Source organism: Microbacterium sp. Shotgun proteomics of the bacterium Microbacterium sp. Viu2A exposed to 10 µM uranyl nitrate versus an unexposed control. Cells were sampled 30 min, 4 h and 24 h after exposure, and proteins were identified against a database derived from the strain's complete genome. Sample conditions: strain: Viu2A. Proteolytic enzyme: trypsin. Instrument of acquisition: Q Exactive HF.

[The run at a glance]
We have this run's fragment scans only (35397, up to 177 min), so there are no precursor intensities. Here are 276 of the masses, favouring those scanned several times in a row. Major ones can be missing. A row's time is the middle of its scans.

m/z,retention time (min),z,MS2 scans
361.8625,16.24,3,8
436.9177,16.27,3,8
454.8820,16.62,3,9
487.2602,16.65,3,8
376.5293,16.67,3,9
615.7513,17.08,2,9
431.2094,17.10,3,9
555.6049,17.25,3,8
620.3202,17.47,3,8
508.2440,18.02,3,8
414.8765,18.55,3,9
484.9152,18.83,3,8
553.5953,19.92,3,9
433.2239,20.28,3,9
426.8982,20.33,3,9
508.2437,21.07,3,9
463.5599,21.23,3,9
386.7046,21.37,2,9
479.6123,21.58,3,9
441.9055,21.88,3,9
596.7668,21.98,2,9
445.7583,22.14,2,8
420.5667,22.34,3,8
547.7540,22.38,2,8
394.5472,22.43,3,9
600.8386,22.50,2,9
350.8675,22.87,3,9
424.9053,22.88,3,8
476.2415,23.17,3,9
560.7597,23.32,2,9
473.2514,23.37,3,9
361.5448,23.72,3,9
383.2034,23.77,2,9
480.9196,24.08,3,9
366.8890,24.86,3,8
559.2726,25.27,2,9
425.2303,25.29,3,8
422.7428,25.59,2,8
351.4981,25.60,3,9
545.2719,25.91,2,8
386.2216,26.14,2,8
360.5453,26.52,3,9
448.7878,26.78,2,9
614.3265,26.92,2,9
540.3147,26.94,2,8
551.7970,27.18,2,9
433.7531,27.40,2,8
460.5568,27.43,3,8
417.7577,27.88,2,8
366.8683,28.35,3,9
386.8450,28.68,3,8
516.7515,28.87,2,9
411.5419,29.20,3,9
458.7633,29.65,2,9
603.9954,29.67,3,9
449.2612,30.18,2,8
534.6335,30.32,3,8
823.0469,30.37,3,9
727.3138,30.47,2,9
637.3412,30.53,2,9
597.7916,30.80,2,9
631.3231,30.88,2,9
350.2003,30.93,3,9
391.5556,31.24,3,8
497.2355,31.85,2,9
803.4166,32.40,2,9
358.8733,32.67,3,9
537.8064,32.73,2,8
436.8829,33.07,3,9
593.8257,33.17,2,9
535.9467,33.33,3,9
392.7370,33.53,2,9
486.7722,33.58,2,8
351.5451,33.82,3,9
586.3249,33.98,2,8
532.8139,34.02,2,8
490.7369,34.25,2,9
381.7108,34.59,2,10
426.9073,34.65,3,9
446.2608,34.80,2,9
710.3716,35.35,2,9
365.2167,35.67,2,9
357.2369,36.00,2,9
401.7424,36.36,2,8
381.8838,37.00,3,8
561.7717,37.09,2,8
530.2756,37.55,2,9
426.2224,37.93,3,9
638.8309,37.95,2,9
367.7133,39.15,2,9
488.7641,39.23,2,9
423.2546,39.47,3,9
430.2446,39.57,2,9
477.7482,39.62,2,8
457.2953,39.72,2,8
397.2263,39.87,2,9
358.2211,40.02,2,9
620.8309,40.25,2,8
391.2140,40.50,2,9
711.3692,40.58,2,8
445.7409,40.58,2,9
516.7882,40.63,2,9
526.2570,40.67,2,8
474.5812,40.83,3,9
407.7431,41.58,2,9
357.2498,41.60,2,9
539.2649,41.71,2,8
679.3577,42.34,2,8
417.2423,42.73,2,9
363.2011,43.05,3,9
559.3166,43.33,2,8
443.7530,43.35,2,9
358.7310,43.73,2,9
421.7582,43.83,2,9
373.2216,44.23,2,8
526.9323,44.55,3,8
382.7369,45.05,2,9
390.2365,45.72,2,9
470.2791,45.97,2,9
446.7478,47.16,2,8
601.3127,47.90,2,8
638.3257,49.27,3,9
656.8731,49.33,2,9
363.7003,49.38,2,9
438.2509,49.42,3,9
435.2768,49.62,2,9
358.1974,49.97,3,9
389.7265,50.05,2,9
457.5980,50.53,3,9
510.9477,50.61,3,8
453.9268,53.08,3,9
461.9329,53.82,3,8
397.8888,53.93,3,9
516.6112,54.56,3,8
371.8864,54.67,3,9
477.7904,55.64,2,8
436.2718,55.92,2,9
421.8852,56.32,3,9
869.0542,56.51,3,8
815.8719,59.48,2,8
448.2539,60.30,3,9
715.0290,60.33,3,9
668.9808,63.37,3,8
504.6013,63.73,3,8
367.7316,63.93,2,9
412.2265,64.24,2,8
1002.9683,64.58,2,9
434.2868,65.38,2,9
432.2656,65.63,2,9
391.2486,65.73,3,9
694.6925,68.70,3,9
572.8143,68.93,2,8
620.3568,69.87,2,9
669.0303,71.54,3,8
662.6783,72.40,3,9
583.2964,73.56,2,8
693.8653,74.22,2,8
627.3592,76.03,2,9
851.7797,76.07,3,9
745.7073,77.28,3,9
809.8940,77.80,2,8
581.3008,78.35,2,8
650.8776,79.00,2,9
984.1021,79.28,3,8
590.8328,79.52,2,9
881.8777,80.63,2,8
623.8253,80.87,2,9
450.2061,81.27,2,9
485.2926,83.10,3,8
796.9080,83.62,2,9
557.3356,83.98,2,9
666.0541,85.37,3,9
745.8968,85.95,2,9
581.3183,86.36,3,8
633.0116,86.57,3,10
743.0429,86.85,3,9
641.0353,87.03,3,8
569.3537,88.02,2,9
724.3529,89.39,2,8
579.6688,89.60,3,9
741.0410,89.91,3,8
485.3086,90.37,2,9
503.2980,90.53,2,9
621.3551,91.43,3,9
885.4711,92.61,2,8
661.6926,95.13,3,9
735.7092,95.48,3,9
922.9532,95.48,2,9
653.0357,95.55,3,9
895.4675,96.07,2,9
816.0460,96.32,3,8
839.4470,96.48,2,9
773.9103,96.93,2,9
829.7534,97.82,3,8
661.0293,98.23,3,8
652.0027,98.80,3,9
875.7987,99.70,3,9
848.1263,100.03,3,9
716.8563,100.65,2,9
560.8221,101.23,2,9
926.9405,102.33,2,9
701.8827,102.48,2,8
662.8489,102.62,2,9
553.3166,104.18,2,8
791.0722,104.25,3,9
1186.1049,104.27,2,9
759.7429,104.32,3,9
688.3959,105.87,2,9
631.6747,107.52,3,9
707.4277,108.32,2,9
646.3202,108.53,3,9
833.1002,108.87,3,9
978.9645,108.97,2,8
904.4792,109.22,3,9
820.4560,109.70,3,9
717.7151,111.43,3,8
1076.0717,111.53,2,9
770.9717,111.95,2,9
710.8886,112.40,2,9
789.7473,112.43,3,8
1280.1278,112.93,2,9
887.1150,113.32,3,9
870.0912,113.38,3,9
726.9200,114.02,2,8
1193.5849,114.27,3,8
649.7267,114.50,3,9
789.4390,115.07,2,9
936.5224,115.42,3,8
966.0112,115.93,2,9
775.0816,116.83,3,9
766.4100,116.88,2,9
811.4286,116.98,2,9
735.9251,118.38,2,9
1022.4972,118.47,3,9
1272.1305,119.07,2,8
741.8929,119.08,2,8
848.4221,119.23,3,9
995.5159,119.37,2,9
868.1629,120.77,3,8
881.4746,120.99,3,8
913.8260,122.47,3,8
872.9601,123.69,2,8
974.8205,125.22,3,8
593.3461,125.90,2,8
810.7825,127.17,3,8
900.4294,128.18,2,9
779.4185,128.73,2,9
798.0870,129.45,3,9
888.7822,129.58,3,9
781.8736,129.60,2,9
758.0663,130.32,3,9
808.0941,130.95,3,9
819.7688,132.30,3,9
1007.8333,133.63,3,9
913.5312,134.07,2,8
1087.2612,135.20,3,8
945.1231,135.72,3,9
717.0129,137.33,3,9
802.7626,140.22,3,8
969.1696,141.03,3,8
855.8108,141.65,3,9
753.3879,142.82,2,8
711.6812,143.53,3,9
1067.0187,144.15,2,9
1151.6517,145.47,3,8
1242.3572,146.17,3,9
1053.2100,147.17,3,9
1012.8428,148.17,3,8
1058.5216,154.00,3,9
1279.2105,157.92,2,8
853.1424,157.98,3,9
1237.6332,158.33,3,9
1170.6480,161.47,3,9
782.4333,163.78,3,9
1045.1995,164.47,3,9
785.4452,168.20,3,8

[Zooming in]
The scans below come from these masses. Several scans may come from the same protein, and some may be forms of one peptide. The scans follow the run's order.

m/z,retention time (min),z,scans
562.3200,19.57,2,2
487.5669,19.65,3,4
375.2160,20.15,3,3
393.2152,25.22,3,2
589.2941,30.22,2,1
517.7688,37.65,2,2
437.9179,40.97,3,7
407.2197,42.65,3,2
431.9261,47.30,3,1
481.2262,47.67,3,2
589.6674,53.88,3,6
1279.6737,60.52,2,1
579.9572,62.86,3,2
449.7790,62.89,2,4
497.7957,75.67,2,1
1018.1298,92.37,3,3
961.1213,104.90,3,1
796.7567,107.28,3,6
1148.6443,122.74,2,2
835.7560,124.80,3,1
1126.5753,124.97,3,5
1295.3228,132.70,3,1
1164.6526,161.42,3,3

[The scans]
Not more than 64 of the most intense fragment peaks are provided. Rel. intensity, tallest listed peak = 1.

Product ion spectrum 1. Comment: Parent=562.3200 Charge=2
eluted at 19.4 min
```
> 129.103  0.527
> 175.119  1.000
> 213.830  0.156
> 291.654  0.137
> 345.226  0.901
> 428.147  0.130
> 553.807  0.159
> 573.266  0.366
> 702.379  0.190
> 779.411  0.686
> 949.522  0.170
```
Suggested sequence: KHRIEDAVR
Confidence: 90%
Source protein: Chaperonin GroEL (groL, A0ACD4B3T3, Microbacterium maritypicum)
Explained peaks: 175.119: y1; 345.226: y3; 702.379: y6; 779.411: b6; 949.522: b8; 553.807: p-NH3^2+

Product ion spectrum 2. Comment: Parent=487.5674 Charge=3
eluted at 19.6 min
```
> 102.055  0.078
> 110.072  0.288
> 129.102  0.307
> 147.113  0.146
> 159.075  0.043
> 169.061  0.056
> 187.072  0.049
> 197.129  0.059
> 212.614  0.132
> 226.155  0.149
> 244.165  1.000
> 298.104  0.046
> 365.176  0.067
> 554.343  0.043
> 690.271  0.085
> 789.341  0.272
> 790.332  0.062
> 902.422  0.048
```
Suggested sequence: EGEIVRDDSTDPK
Confidence: 90%
Source protein: O-methyltransferase (F6W70_05080, A0A4Y4B5N3, Microbacterium maritypicum)
Explained peaks: 147.113: y1; 244.165: y2; 187.072: b2; 129.102: y1-H2O; 226.155: y2-H2O; 169.061: b2-H2O; 298.104: b3-H2O; 102.055: a1; 159.075: a2

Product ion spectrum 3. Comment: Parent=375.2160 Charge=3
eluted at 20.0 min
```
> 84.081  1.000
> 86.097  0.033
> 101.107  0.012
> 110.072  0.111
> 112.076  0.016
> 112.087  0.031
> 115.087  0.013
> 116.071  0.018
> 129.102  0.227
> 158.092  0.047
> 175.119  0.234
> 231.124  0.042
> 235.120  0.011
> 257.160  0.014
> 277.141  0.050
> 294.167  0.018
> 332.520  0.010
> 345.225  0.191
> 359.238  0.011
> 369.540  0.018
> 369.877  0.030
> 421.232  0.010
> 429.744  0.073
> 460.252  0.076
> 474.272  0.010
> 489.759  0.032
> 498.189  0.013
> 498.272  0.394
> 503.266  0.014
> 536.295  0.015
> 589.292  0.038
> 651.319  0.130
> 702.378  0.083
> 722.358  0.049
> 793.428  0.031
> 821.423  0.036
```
The same neutral mass as scan 1, at another charge. Shared peaks include that scan's y1, y3 and y6.
Suggested sequence: KHRIEDAVR
Confidence: 99%
Source protein: Chaperonin GroEL (groL, A0ACD4B3T3, Microbacterium maritypicum)
Explained peaks: 175.119: y1; 345.225: y3; 460.252: y4; 589.292: y5; 702.378: y6; 429.744: y7^2+; 498.272: y8^2+; 158.092: y1-NH3; 257.160: y2-NH3; 421.232: y7-NH3^2+; 489.759: y8-NH3^2+; 101.107: a1; 369.540: p-NH3^3+; 294.167: internal-HR; 536.295: internal-HRIE; 84.081: immonium K-NH3; 86.097: immonium L/I; 110.072: immonium H; 112.087: immonium R-NH3

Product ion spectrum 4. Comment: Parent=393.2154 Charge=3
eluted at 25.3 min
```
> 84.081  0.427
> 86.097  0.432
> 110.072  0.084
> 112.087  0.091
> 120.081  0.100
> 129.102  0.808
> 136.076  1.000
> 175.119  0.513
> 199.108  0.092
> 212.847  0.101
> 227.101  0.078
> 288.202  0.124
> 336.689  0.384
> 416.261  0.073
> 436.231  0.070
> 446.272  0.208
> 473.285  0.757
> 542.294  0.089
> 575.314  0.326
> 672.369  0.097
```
Suggested sequence: GVKAEGYGQLR
Confidence: 99%
Source protein: UPF0182 protein F6W70_05645 (F6W70_05645, A0AAD3ZZE3, Microbacterium maritypicum)
Explained peaks: 175.119: y1; 288.202: y2; 416.261: y3; 473.285: y4; 542.294: b6; 129.102: a2; 84.081: immonium K-NH3; 86.097: immonium L/I; 112.087: immonium R-NH3; 136.076: immonium Y

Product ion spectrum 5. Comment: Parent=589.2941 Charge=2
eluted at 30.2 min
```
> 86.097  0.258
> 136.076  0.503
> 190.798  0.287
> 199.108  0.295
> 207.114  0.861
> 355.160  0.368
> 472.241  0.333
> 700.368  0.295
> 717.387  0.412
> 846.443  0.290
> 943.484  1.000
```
Suggested sequence: AYPEQLSGGQK
Confidence: 70%
Next best: other 30%
Source protein: Methionine ABC transporter ATP-binding protein (metN, A0A4Y4B6M6, Microbacterium maritypicum), if the peptide is right
Explained peaks: 717.387: y7; 846.443: y8; 943.484: y9; 472.241: y9^2+; 700.368: y7-NH3; 207.114: a2; 355.160: internal-PEQ; 86.097: immonium L/I; 136.076: immonium Y

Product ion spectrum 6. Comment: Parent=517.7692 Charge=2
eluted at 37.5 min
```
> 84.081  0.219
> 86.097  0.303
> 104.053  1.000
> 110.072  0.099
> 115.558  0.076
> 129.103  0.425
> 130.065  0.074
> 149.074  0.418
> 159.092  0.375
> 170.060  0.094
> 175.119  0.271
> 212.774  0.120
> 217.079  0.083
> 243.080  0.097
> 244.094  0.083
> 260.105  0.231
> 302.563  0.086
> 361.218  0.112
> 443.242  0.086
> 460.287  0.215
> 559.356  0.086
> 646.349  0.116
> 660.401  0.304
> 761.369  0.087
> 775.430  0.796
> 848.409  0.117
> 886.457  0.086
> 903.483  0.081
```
Suggested sequence: MQDTVVSVR
Confidence: 99%
Source protein: UPF0182 protein F6W70_05645 (F6W70_05645, A0AAD3ZZE3, Microbacterium maritypicum)
Explained peaks: 175.119: y1; 361.218: y3; 460.287: y4; 559.356: y5; 660.401: y6; 775.430: y7; 903.483: y8; 260.105: b2; 886.457: y8-NH3; 443.242: y8-H2O^2+; 243.080: b2-NH3; 217.079: internal-DT; 244.094: internal-QD; 104.053: immonium M

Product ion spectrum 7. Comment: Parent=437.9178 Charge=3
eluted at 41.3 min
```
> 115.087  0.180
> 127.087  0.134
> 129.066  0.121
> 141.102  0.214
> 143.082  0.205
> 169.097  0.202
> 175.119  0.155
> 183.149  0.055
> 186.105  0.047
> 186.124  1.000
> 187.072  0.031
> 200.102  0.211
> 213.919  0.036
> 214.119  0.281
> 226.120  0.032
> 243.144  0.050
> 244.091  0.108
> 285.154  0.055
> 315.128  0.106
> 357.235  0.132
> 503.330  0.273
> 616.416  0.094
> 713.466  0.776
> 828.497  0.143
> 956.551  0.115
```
Suggested sequence: NVAAGADPISLKR
Confidence: 99%
Source protein: Chaperonin GroEL (groL, A0ACD4B3T3, Microbacterium maritypicum)
Explained peaks: 175.119: y1; 503.330: y4; 616.416: y5; 713.466: y6; 357.235: y6^2+; 828.497: y7; 956.551: y9; 214.119: b2; 285.154: b3; 186.124: a2; 115.087: internal-AA-CO; 129.066: internal-AG; 143.082: internal-AA; 187.072: internal-AD; 200.102: internal-AAG; 244.091: internal-GAD; 315.128: internal-AGAD

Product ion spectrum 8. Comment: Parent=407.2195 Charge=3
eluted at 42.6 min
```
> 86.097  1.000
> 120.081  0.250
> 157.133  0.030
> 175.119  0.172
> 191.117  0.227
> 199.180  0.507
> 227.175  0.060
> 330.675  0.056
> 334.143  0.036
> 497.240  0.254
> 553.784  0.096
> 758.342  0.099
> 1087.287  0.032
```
Suggested sequence: IIAFDEEARR
Confidence: 90%
Source protein: Chaperonin GroEL (groL, A0ACD4B3T3, Microbacterium maritypicum)
Explained peaks: 175.119: y1; 330.675: y5^2+; 497.240: y8^2+; 553.784: y9^2+; 227.175: b2; 758.342: y6-NH3; 199.180: a2; 86.097: immonium L/I; 120.081: immonium F

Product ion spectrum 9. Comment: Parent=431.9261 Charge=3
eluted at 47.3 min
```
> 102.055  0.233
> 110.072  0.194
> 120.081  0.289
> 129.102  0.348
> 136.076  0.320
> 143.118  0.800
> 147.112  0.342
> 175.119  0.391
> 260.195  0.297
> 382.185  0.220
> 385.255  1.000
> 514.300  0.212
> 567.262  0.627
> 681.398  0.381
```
Suggested sequence: GIARPSVVEPLR
Confidence: 90%
Source protein: Glycosyltransferase (NMQ05_11465, A0ACD4B2E7, Microbacterium maritypicum)
Explained peaks: 175.119: y1; 385.255: y3; 514.300: y4; 681.398: b7; 143.118: a2; 102.055: immonium E

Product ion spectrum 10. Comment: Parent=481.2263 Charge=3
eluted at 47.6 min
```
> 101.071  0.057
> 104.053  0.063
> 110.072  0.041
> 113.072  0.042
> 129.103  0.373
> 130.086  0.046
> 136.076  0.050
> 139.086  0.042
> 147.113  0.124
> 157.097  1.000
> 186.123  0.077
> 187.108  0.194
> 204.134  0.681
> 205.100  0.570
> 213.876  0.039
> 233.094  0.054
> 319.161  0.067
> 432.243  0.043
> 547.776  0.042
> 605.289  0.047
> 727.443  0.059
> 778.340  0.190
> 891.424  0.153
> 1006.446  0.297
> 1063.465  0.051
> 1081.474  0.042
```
Suggested sequence: TMDVDRYEIDGK
Confidence: 99%
Source protein: UPF0182 protein F6W70_05645 (F6W70_05645, A0AAD3ZZE3, Microbacterium maritypicum)
Explained peaks: 147.113: y1; 204.134: y2; 319.161: y3; 432.243: y4; 547.776: y9^2+; 605.289: y10^2+; 233.094: b2; 129.103: y1-H2O; 130.086: y1-NH3; 186.123: y2-H2O; 187.108: y2-NH3; 205.100: a2; 104.053: immonium M; 136.076: immonium Y

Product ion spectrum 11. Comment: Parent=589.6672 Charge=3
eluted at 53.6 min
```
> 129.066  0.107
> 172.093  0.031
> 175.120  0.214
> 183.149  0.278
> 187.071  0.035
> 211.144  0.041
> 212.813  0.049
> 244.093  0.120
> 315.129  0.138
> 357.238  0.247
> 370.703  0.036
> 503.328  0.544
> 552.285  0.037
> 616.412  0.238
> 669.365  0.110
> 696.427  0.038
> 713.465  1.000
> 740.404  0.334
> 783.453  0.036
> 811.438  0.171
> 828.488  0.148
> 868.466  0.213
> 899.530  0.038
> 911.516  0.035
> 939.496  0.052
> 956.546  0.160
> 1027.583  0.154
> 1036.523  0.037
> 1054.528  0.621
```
Compared with scan 7, this peptide measures about 455.25 Da heavier. Recurring here: scan 7's y1, y4, y5, y6, y6^2+, y7 and y9. Shifted by that mass: scan 7's b2 to 669.365 (b6 here), b3 to 740.404 (b7 here).
Suggested sequence: EGLRNVAAGADPISLKR
Confidence: 99%
Source protein: Chaperonin GroEL (groL, A0ACD4B3T3, Microbacterium maritypicum)
Explained peaks: 175.120: y1; 503.328: y4; 616.412: y5; 713.465: y6; 357.238: y6^2+; 828.488: y7; 899.530: y8; 956.546: y9; 1027.583: y10; 187.071: b2; 669.365: b6; 740.404: b7; 370.703: b7^2+; 811.438: b8; 868.466: b9; 939.496: b10; 1054.528: b11; 696.427: y6-NH3; 552.285: b5-H2O; 1036.523: b11-H2O; 129.066: internal-AG; 183.149: internal-PI-CO; 211.144: internal-PI; 244.093: internal-GAD; 315.129: internal-AGAD

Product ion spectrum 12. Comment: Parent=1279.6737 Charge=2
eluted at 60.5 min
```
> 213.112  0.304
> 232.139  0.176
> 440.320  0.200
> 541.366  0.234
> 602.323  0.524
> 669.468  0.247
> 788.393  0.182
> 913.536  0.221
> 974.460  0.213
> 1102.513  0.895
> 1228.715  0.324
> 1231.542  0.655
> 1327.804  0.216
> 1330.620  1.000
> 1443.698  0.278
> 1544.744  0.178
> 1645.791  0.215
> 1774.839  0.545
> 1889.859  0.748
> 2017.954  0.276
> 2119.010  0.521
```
Suggested sequence: KVIVTKDETTIVEGAGEADQIEGR
Confidence: 99%
Source protein: Chaperonin GroEL (groL, A0ACD4B3T3, Microbacterium maritypicum)
Explained peaks: 232.139: y2; 602.323: y5; 788.393: y7; 974.460: y9; 1102.513: y11; 1231.542: y12; 1330.620: y13; 1443.698: y14; 1544.744: y15; 1645.791: y16; 1774.839: y17; 1889.859: y18; 2017.954: y19; 2119.010: y20; 440.320: b4; 541.366: b5; 669.468: b6; 913.536: b8; 1228.715: b11; 1327.804: b12

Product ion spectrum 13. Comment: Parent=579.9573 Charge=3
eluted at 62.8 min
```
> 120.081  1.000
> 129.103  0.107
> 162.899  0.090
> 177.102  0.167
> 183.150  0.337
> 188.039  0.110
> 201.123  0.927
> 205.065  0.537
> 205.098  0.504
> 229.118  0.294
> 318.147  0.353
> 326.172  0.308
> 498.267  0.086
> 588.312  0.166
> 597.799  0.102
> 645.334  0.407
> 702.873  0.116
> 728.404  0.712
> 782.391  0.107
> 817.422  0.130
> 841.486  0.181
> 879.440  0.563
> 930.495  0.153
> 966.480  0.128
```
Suggested sequence: FGEPLDLSPHGPATSGR
Confidence: 95%
Source protein: 1-acyl-sn-glycerol-3-phosphate acyltransferase (NMQ05_10675, A0ACD4B290, Microbacterium maritypicum)
Explained peaks: 588.312: y6; 645.334: y7; 782.391: y8; 879.440: y9; 966.480: y10; 597.799: y12^2+; 702.873: y14^2+; 205.098: b2; 177.102: a2; 201.123: internal-LS; 229.118: internal-LD; 326.172: internal-PLD; 120.081: immonium F

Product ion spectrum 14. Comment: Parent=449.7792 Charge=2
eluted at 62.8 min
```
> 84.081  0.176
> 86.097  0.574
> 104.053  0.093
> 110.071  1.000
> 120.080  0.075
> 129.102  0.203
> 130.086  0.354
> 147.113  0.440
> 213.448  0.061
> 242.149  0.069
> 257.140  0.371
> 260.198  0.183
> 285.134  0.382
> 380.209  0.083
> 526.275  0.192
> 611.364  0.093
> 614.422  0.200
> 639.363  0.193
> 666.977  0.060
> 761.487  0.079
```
Suggested sequence: HFIAGLLK
Confidence: 99%
Source protein: Type I glutamate--ammonia ligase (glnA, A0ACD4BAU1, Microbacterium maritypicum)
Explained peaks: 147.113: y1; 260.198: y2; 614.422: y6; 761.487: y7; 285.134: b2; 526.275: b5; 639.363: b6; 129.102: y1-H2O; 130.086: y1-NH3; 380.209: b3-H2O; 257.140: a2; 611.364: a6; 242.149: internal-IAG; 84.081: immonium K-NH3; 86.097: immonium L/I; 110.071: immonium H; 120.080: immonium F

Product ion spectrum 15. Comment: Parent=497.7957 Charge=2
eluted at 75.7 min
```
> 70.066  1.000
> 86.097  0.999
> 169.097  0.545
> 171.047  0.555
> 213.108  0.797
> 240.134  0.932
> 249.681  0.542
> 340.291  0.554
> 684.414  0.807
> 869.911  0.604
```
Suggested sequence: APAAPLWLR
Confidence: 90%
Source protein: Glycosyltransferase (NMQ05_11465, A0ACD4B2E7, Microbacterium maritypicum)
Explained peaks: 684.414: y5; 169.097: b2; 240.134: b3; 70.066: immonium P; 86.097: immonium L/I

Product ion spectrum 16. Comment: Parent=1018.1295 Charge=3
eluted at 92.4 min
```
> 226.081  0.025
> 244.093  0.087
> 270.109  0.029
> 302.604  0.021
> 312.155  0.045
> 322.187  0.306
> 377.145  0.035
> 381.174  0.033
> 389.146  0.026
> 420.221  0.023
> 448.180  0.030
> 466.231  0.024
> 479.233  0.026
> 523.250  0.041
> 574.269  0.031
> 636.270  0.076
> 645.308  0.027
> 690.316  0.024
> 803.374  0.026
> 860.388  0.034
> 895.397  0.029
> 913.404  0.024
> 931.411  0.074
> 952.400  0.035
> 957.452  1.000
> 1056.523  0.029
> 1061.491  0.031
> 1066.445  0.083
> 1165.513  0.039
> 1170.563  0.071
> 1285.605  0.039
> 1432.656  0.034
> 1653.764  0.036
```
Suggested sequence: SSSFGPDGPVPVDSAGYFDNVPGGTAHDFR
Confidence: 90%
Source protein: Type I glutamate--ammonia ligase (glnA, A0ACD4BAU1, Microbacterium maritypicum)
Explained peaks: 322.187: y2; 574.269: y4; 645.308: y5; 803.374: y7; 860.388: y8; 957.452: y9; 479.233: y9^2+; 1056.523: y10; 1170.563: y11; 1285.605: y12; 1432.656: y13; 1061.491: y20^2+; 931.411: b10; 244.093: b3-H2O; 448.180: b5-H2O; 913.404: b10-H2O; 270.109: internal-GPD; 312.155: internal-PVD; 377.145: internal-FDN; 466.231: internal-PDGPV

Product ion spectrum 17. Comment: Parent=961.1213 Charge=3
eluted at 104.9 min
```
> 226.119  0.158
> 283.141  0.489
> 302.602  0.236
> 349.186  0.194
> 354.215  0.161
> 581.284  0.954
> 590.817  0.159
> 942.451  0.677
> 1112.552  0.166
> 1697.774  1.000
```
Suggested sequence: GPQVFSGYYGKPEETEAVFVDGWYR
Confidence: 60%
Next best: other 40%
Source protein: AMP-binding protein (F6W70_07820, A0AAD3X6T0, Microbacterium maritypicum), if the peptide is right
Explained peaks: 581.284: y4; 942.451: y7; 1112.552: y9; 1697.774: y14; 283.141: b3; 226.119: internal-PQ; 349.186: internal-YGK

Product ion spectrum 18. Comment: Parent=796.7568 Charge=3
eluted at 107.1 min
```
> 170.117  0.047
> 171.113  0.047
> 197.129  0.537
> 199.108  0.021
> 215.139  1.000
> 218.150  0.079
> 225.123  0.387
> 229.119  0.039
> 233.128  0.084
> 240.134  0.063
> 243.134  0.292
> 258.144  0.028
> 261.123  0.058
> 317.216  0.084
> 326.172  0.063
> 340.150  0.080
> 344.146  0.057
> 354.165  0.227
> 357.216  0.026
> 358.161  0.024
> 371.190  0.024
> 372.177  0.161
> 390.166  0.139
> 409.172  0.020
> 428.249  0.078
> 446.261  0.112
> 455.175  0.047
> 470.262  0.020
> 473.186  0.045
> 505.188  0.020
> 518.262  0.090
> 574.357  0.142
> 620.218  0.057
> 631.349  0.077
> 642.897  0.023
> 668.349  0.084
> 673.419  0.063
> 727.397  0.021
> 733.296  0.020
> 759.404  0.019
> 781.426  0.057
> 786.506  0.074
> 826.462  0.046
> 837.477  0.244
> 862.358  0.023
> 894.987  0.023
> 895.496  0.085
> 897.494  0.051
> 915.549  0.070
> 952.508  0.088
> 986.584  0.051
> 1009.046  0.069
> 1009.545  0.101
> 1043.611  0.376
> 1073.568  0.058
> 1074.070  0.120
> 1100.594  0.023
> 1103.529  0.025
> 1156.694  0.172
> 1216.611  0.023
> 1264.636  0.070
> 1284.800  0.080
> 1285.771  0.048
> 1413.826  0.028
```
Suggested sequence: EIELDDPYEKIGAELVKEVAK
Confidence: 99%
Source protein: Chaperonin GroEL (groL, A0ACD4B3T3, Microbacterium maritypicum)
Explained peaks: 218.150: y2; 317.216: y3; 446.261: y4; 574.357: y5; 673.419: y6; 786.506: y7; 915.549: y8; 986.584: y9; 1043.611: y10; 1156.694: y11; 1284.800: y12; 642.897: y12^2+; 1413.826: y13; 837.477: y15^2+; 894.987: y16^2+; 952.508: y17^2+; 1009.046: y18^2+; 1073.568: y19^2+; 243.134: b2; 372.177: b3; 428.249: y4-H2O; 225.123: b2-H2O; 354.165: b3-H2O; 215.139: a2; 171.113: internal-IG; 229.119: internal-LD; 233.128: internal-PY-CO; 240.134: internal-EK-H2O; 258.144: internal-EK; 261.123: internal-PY; 340.150: internal-ELD-H2O; 344.146: internal-LDD; 358.161: internal-ELD; 371.190: internal-IGAE; 390.166: internal-PYE; 473.186: internal-ELDD; 518.262: internal-PYEK; 631.349: internal-PYEKI; 1009.545: y18^2+ iso1; 1074.070: y19^2+ iso1

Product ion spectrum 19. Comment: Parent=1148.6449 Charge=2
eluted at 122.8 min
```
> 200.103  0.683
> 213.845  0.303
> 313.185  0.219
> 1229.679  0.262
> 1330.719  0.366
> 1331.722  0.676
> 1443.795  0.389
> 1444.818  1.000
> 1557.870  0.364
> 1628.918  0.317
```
Suggested sequence: AQLQDIAILTGGQVITEEVGLK
Confidence: 60%
Next best: other 40%
Source protein: Chaperonin GroEL (groL, A0ACD4B3T3, Microbacterium maritypicum), if the peptide is right
Explained peaks: 1229.679: y12; 1330.719: y13; 1443.795: y14; 200.103: b2; 313.185: b3

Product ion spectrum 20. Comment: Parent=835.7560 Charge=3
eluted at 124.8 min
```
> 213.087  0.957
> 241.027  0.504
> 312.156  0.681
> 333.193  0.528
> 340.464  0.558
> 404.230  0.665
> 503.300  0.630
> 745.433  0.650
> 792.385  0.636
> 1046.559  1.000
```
Suggested sequence: STQNFTLPDVGEGLTEAEIVAWK
Confidence: 90%
Source protein: Dihydrolipoamide acetyltransferase component of pyruvate dehydrogenase complex (MLI01_03260, A0A4Y4B106, Microbacterium maritypicum)
Explained peaks: 333.193: y2; 404.230: y3; 503.300: y4; 745.433: y6; 1046.559: y9; 792.385: b7; 213.087: internal-PD; 312.156: internal-PDV

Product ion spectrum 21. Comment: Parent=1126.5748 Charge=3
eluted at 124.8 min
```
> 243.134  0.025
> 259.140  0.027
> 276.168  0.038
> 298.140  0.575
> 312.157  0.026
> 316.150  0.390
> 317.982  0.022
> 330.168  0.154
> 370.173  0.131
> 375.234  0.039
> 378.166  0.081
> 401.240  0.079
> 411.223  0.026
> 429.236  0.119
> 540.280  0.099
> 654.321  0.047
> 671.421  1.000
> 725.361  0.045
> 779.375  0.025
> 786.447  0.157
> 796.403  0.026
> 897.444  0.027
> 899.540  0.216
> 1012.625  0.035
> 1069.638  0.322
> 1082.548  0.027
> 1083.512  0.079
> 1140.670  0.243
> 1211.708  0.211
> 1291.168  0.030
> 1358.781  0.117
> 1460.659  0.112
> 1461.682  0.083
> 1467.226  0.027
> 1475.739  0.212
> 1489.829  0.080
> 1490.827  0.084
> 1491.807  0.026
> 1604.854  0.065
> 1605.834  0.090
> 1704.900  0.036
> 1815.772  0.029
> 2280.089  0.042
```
Suggested sequence: VSELPSGQGLNAATGEYVDMFAAGIIDPAKVTR
Confidence: 90%
Source protein: Chaperonin GroEL (groL, A0ACD4B3T3, Microbacterium maritypicum)
Explained peaks: 276.168: y2; 375.234: y3; 671.421: y6; 786.447: y7; 899.540: y8; 1012.625: y9; 1069.638: y10; 1140.670: y11; 1211.708: y12; 1358.781: y13; 1489.829: y14; 1604.854: y15; 316.150: b3; 429.236: b4; 1082.548: b11; 259.140: y2-NH3; 298.140: b3-H2O; 411.223: b4-H2O; 401.240: a4; 243.134: internal-EL; 312.157: internal-SEL-H2O; 330.168: internal-SEL; 370.173: internal-PSGQ; 378.166: internal-YVD; 540.280: internal-PSGQGL; 1490.827: y14 iso1

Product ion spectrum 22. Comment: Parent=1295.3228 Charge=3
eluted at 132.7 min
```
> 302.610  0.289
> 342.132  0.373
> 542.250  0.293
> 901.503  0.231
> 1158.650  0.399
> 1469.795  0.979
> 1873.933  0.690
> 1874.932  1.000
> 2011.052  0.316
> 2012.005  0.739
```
Suggested sequence: STFQPPRPWIASYADGVPEDLSPVDGSLVDIVAASAR
Confidence: 60%
Next best: other 40%
Source protein: AMP-binding protein (F6W70_07820, A0AAD3X6T0, Microbacterium maritypicum), if the peptide is right
Explained peaks: 901.503: y9; 1158.650: y12; 1469.795: y15; 2011.052: y20; 1873.933: b17; 342.132: internal-PED; 542.250: internal-PEDLS; 1874.932: b17 iso1

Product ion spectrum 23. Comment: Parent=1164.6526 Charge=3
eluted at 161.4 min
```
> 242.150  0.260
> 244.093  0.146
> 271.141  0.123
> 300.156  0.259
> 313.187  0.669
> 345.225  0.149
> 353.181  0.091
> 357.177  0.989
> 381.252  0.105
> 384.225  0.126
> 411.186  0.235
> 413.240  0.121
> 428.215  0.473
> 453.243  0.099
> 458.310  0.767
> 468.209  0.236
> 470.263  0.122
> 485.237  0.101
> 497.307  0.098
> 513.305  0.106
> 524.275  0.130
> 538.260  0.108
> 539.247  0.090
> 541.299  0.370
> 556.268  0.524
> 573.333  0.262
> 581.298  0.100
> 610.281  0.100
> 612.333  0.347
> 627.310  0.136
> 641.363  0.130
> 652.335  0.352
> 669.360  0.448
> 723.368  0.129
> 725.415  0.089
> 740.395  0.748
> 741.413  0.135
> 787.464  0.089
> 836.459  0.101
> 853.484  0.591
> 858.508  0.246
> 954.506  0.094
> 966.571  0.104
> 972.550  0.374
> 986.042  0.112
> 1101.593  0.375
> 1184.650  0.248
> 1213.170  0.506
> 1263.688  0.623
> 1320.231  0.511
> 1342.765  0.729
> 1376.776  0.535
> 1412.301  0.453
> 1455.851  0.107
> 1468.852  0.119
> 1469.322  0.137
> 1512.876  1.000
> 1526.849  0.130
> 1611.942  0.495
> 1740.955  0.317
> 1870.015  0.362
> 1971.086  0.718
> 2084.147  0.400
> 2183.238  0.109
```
Suggested sequence: AQLQDIAILTGGQVITEEVGLKLENATLDLLGR
Confidence: 98%
Source protein: Chaperonin GroEL (groL, A0ACD4B3T3, Microbacterium maritypicum)
Explained peaks: 345.225: y3; 458.310: y4; 573.333: y5; 787.464: y7; 858.508: y8; 972.550: y9; 1101.593: y10; 1342.765: y12; 1455.851: y13; 1512.876: y14; 1611.942: y15; 1740.955: y16; 1870.015: y17; 1971.086: y18; 986.042: y18^2+; 2084.147: y19; 2183.238: y20; 1184.650: y22^2+; 1213.170: y23^2+; 1263.688: y24^2+; 1320.231: y25^2+; 1376.776: y26^2+; 1412.301: y27^2+; 1468.852: y28^2+; 313.187: b3; 556.268: b5; 669.360: b6; 740.395: b7; 853.484: b8; 966.571: b9; 538.260: b5-H2O; 539.247: b5-NH3; 652.335: b6-NH3; 723.368: b7-NH3; 836.459: b8-NH3; 641.363: a6; 242.150: internal-QL; 244.093: internal-QD; 300.156: internal-DIA; 357.177: internal-LQD; 413.240: internal-DIAI; 428.215: internal-QDIA; 470.263: internal-LQDI; 485.237: internal-QLQD

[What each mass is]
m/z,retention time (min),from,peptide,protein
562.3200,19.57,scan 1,KHRIEDAVR,groL
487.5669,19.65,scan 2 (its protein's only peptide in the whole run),EGEIVRDDSTDPK,O-methyltransferase (A0A4Y4B5N3) (rests on one peptide)
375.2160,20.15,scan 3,KHRIEDAVR,groL
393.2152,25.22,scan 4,GVKAEGYGQLR,UPF0182 protein F6W70_05645 (A0AAD3ZZE3)
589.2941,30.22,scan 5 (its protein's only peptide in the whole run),AYPEQLSGGQK (uncertain),"metN, if the peptide is right (rests on one peptide)"
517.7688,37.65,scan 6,MQDTVVSVR,UPF0182 protein F6W70_05645 (A0AAD3ZZE3)
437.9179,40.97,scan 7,NVAAGADPISLKR,groL
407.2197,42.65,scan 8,IIAFDEEARR,groL
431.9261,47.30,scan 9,GIARPSVVEPLR,Glycosyltransferase (A0ACD4B2E7)
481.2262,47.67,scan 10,TMDVDRYEIDGK,UPF0182 protein F6W70_05645 (A0AAD3ZZE3)
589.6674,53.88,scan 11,EGLRNVAAGADPISLKR,groL
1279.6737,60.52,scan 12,KVIVTKDETTIVEGAGEADQIEGR,groL
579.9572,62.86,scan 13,FGEPLDLSPHGPATSGR,1-acyl-sn-glycerol-3-phosphate acyltransferase (A0ACD4B290)
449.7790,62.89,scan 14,HFIAGLLK,glnA
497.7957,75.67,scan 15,APAAPLWLR,Glycosyltransferase (A0ACD4B2E7)
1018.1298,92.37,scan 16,SSSFGPDGPVPVDSAGYFDNVPGGTAHDFR,glnA
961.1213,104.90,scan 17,GPQVFSGYYGKPEETEAVFVDGWYR (uncertain),"AMP-binding protein (A0AAD3X6T0), if the peptide is right"
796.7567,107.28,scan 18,EIELDDPYEKIGAELVKEVAK,groL
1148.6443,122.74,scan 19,AQLQDIAILTGGQVITEEVGLK (uncertain),"groL, if the peptide is right"
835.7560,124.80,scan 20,STQNFTLPDVGEGLTEAEIVAWK,Dihydrolipoamide acetyltransferase component of pyruvate dehydrogenase complex (A0A4Y4B106)
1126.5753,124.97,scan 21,VSELPSGQGLNAATGEYVDMFAAGIIDPAKVTR,groL
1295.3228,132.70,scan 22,STFQPPRPWIASYADGVPEDLSPVDGSLVDIVAASAR (uncertain),"AMP-binding protein (A0AAD3X6T0), if the peptide is right"
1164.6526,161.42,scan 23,AQLQDIAILTGGQVITEEVGLKLENATLDLLGR,groL

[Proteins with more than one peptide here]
- Scans 1, 3, 7, 8, 11, 12, 18, 21 and 23: 8 peptides of Chaperonin GroEL (groL, A0ACD4B3T3, Microbacterium maritypicum). These scans cover residues 4-13, 58-78, 101-117, 285-317, 320-343, 391-399 and 467-499 of its 539 residues. Scan 19 may belong here too.
- Scans 4, 6 and 10: 3 peptides of UPF0182 protein F6W70_05645 (F6W70_05645, A0AAD3ZZE3, Microbacterium maritypicum). These scans cover residues 390-410 and 774-784 of its 970 residues.
- Scans 9 and 15: 2 peptides of Glycosyltransferase (NMQ05_11465, A0ACD4B2E7, Microbacterium maritypicum). These scans cover residues 285-293 and 558-569 of its 709 residues.
- Scans 14 and 16: 2 peptides of Type I glutamate--ammonia ligase (glnA, A0ACD4BAU1, Microbacterium maritypicum). These scans cover residues 138-167 and 271-278 of its 445 residues.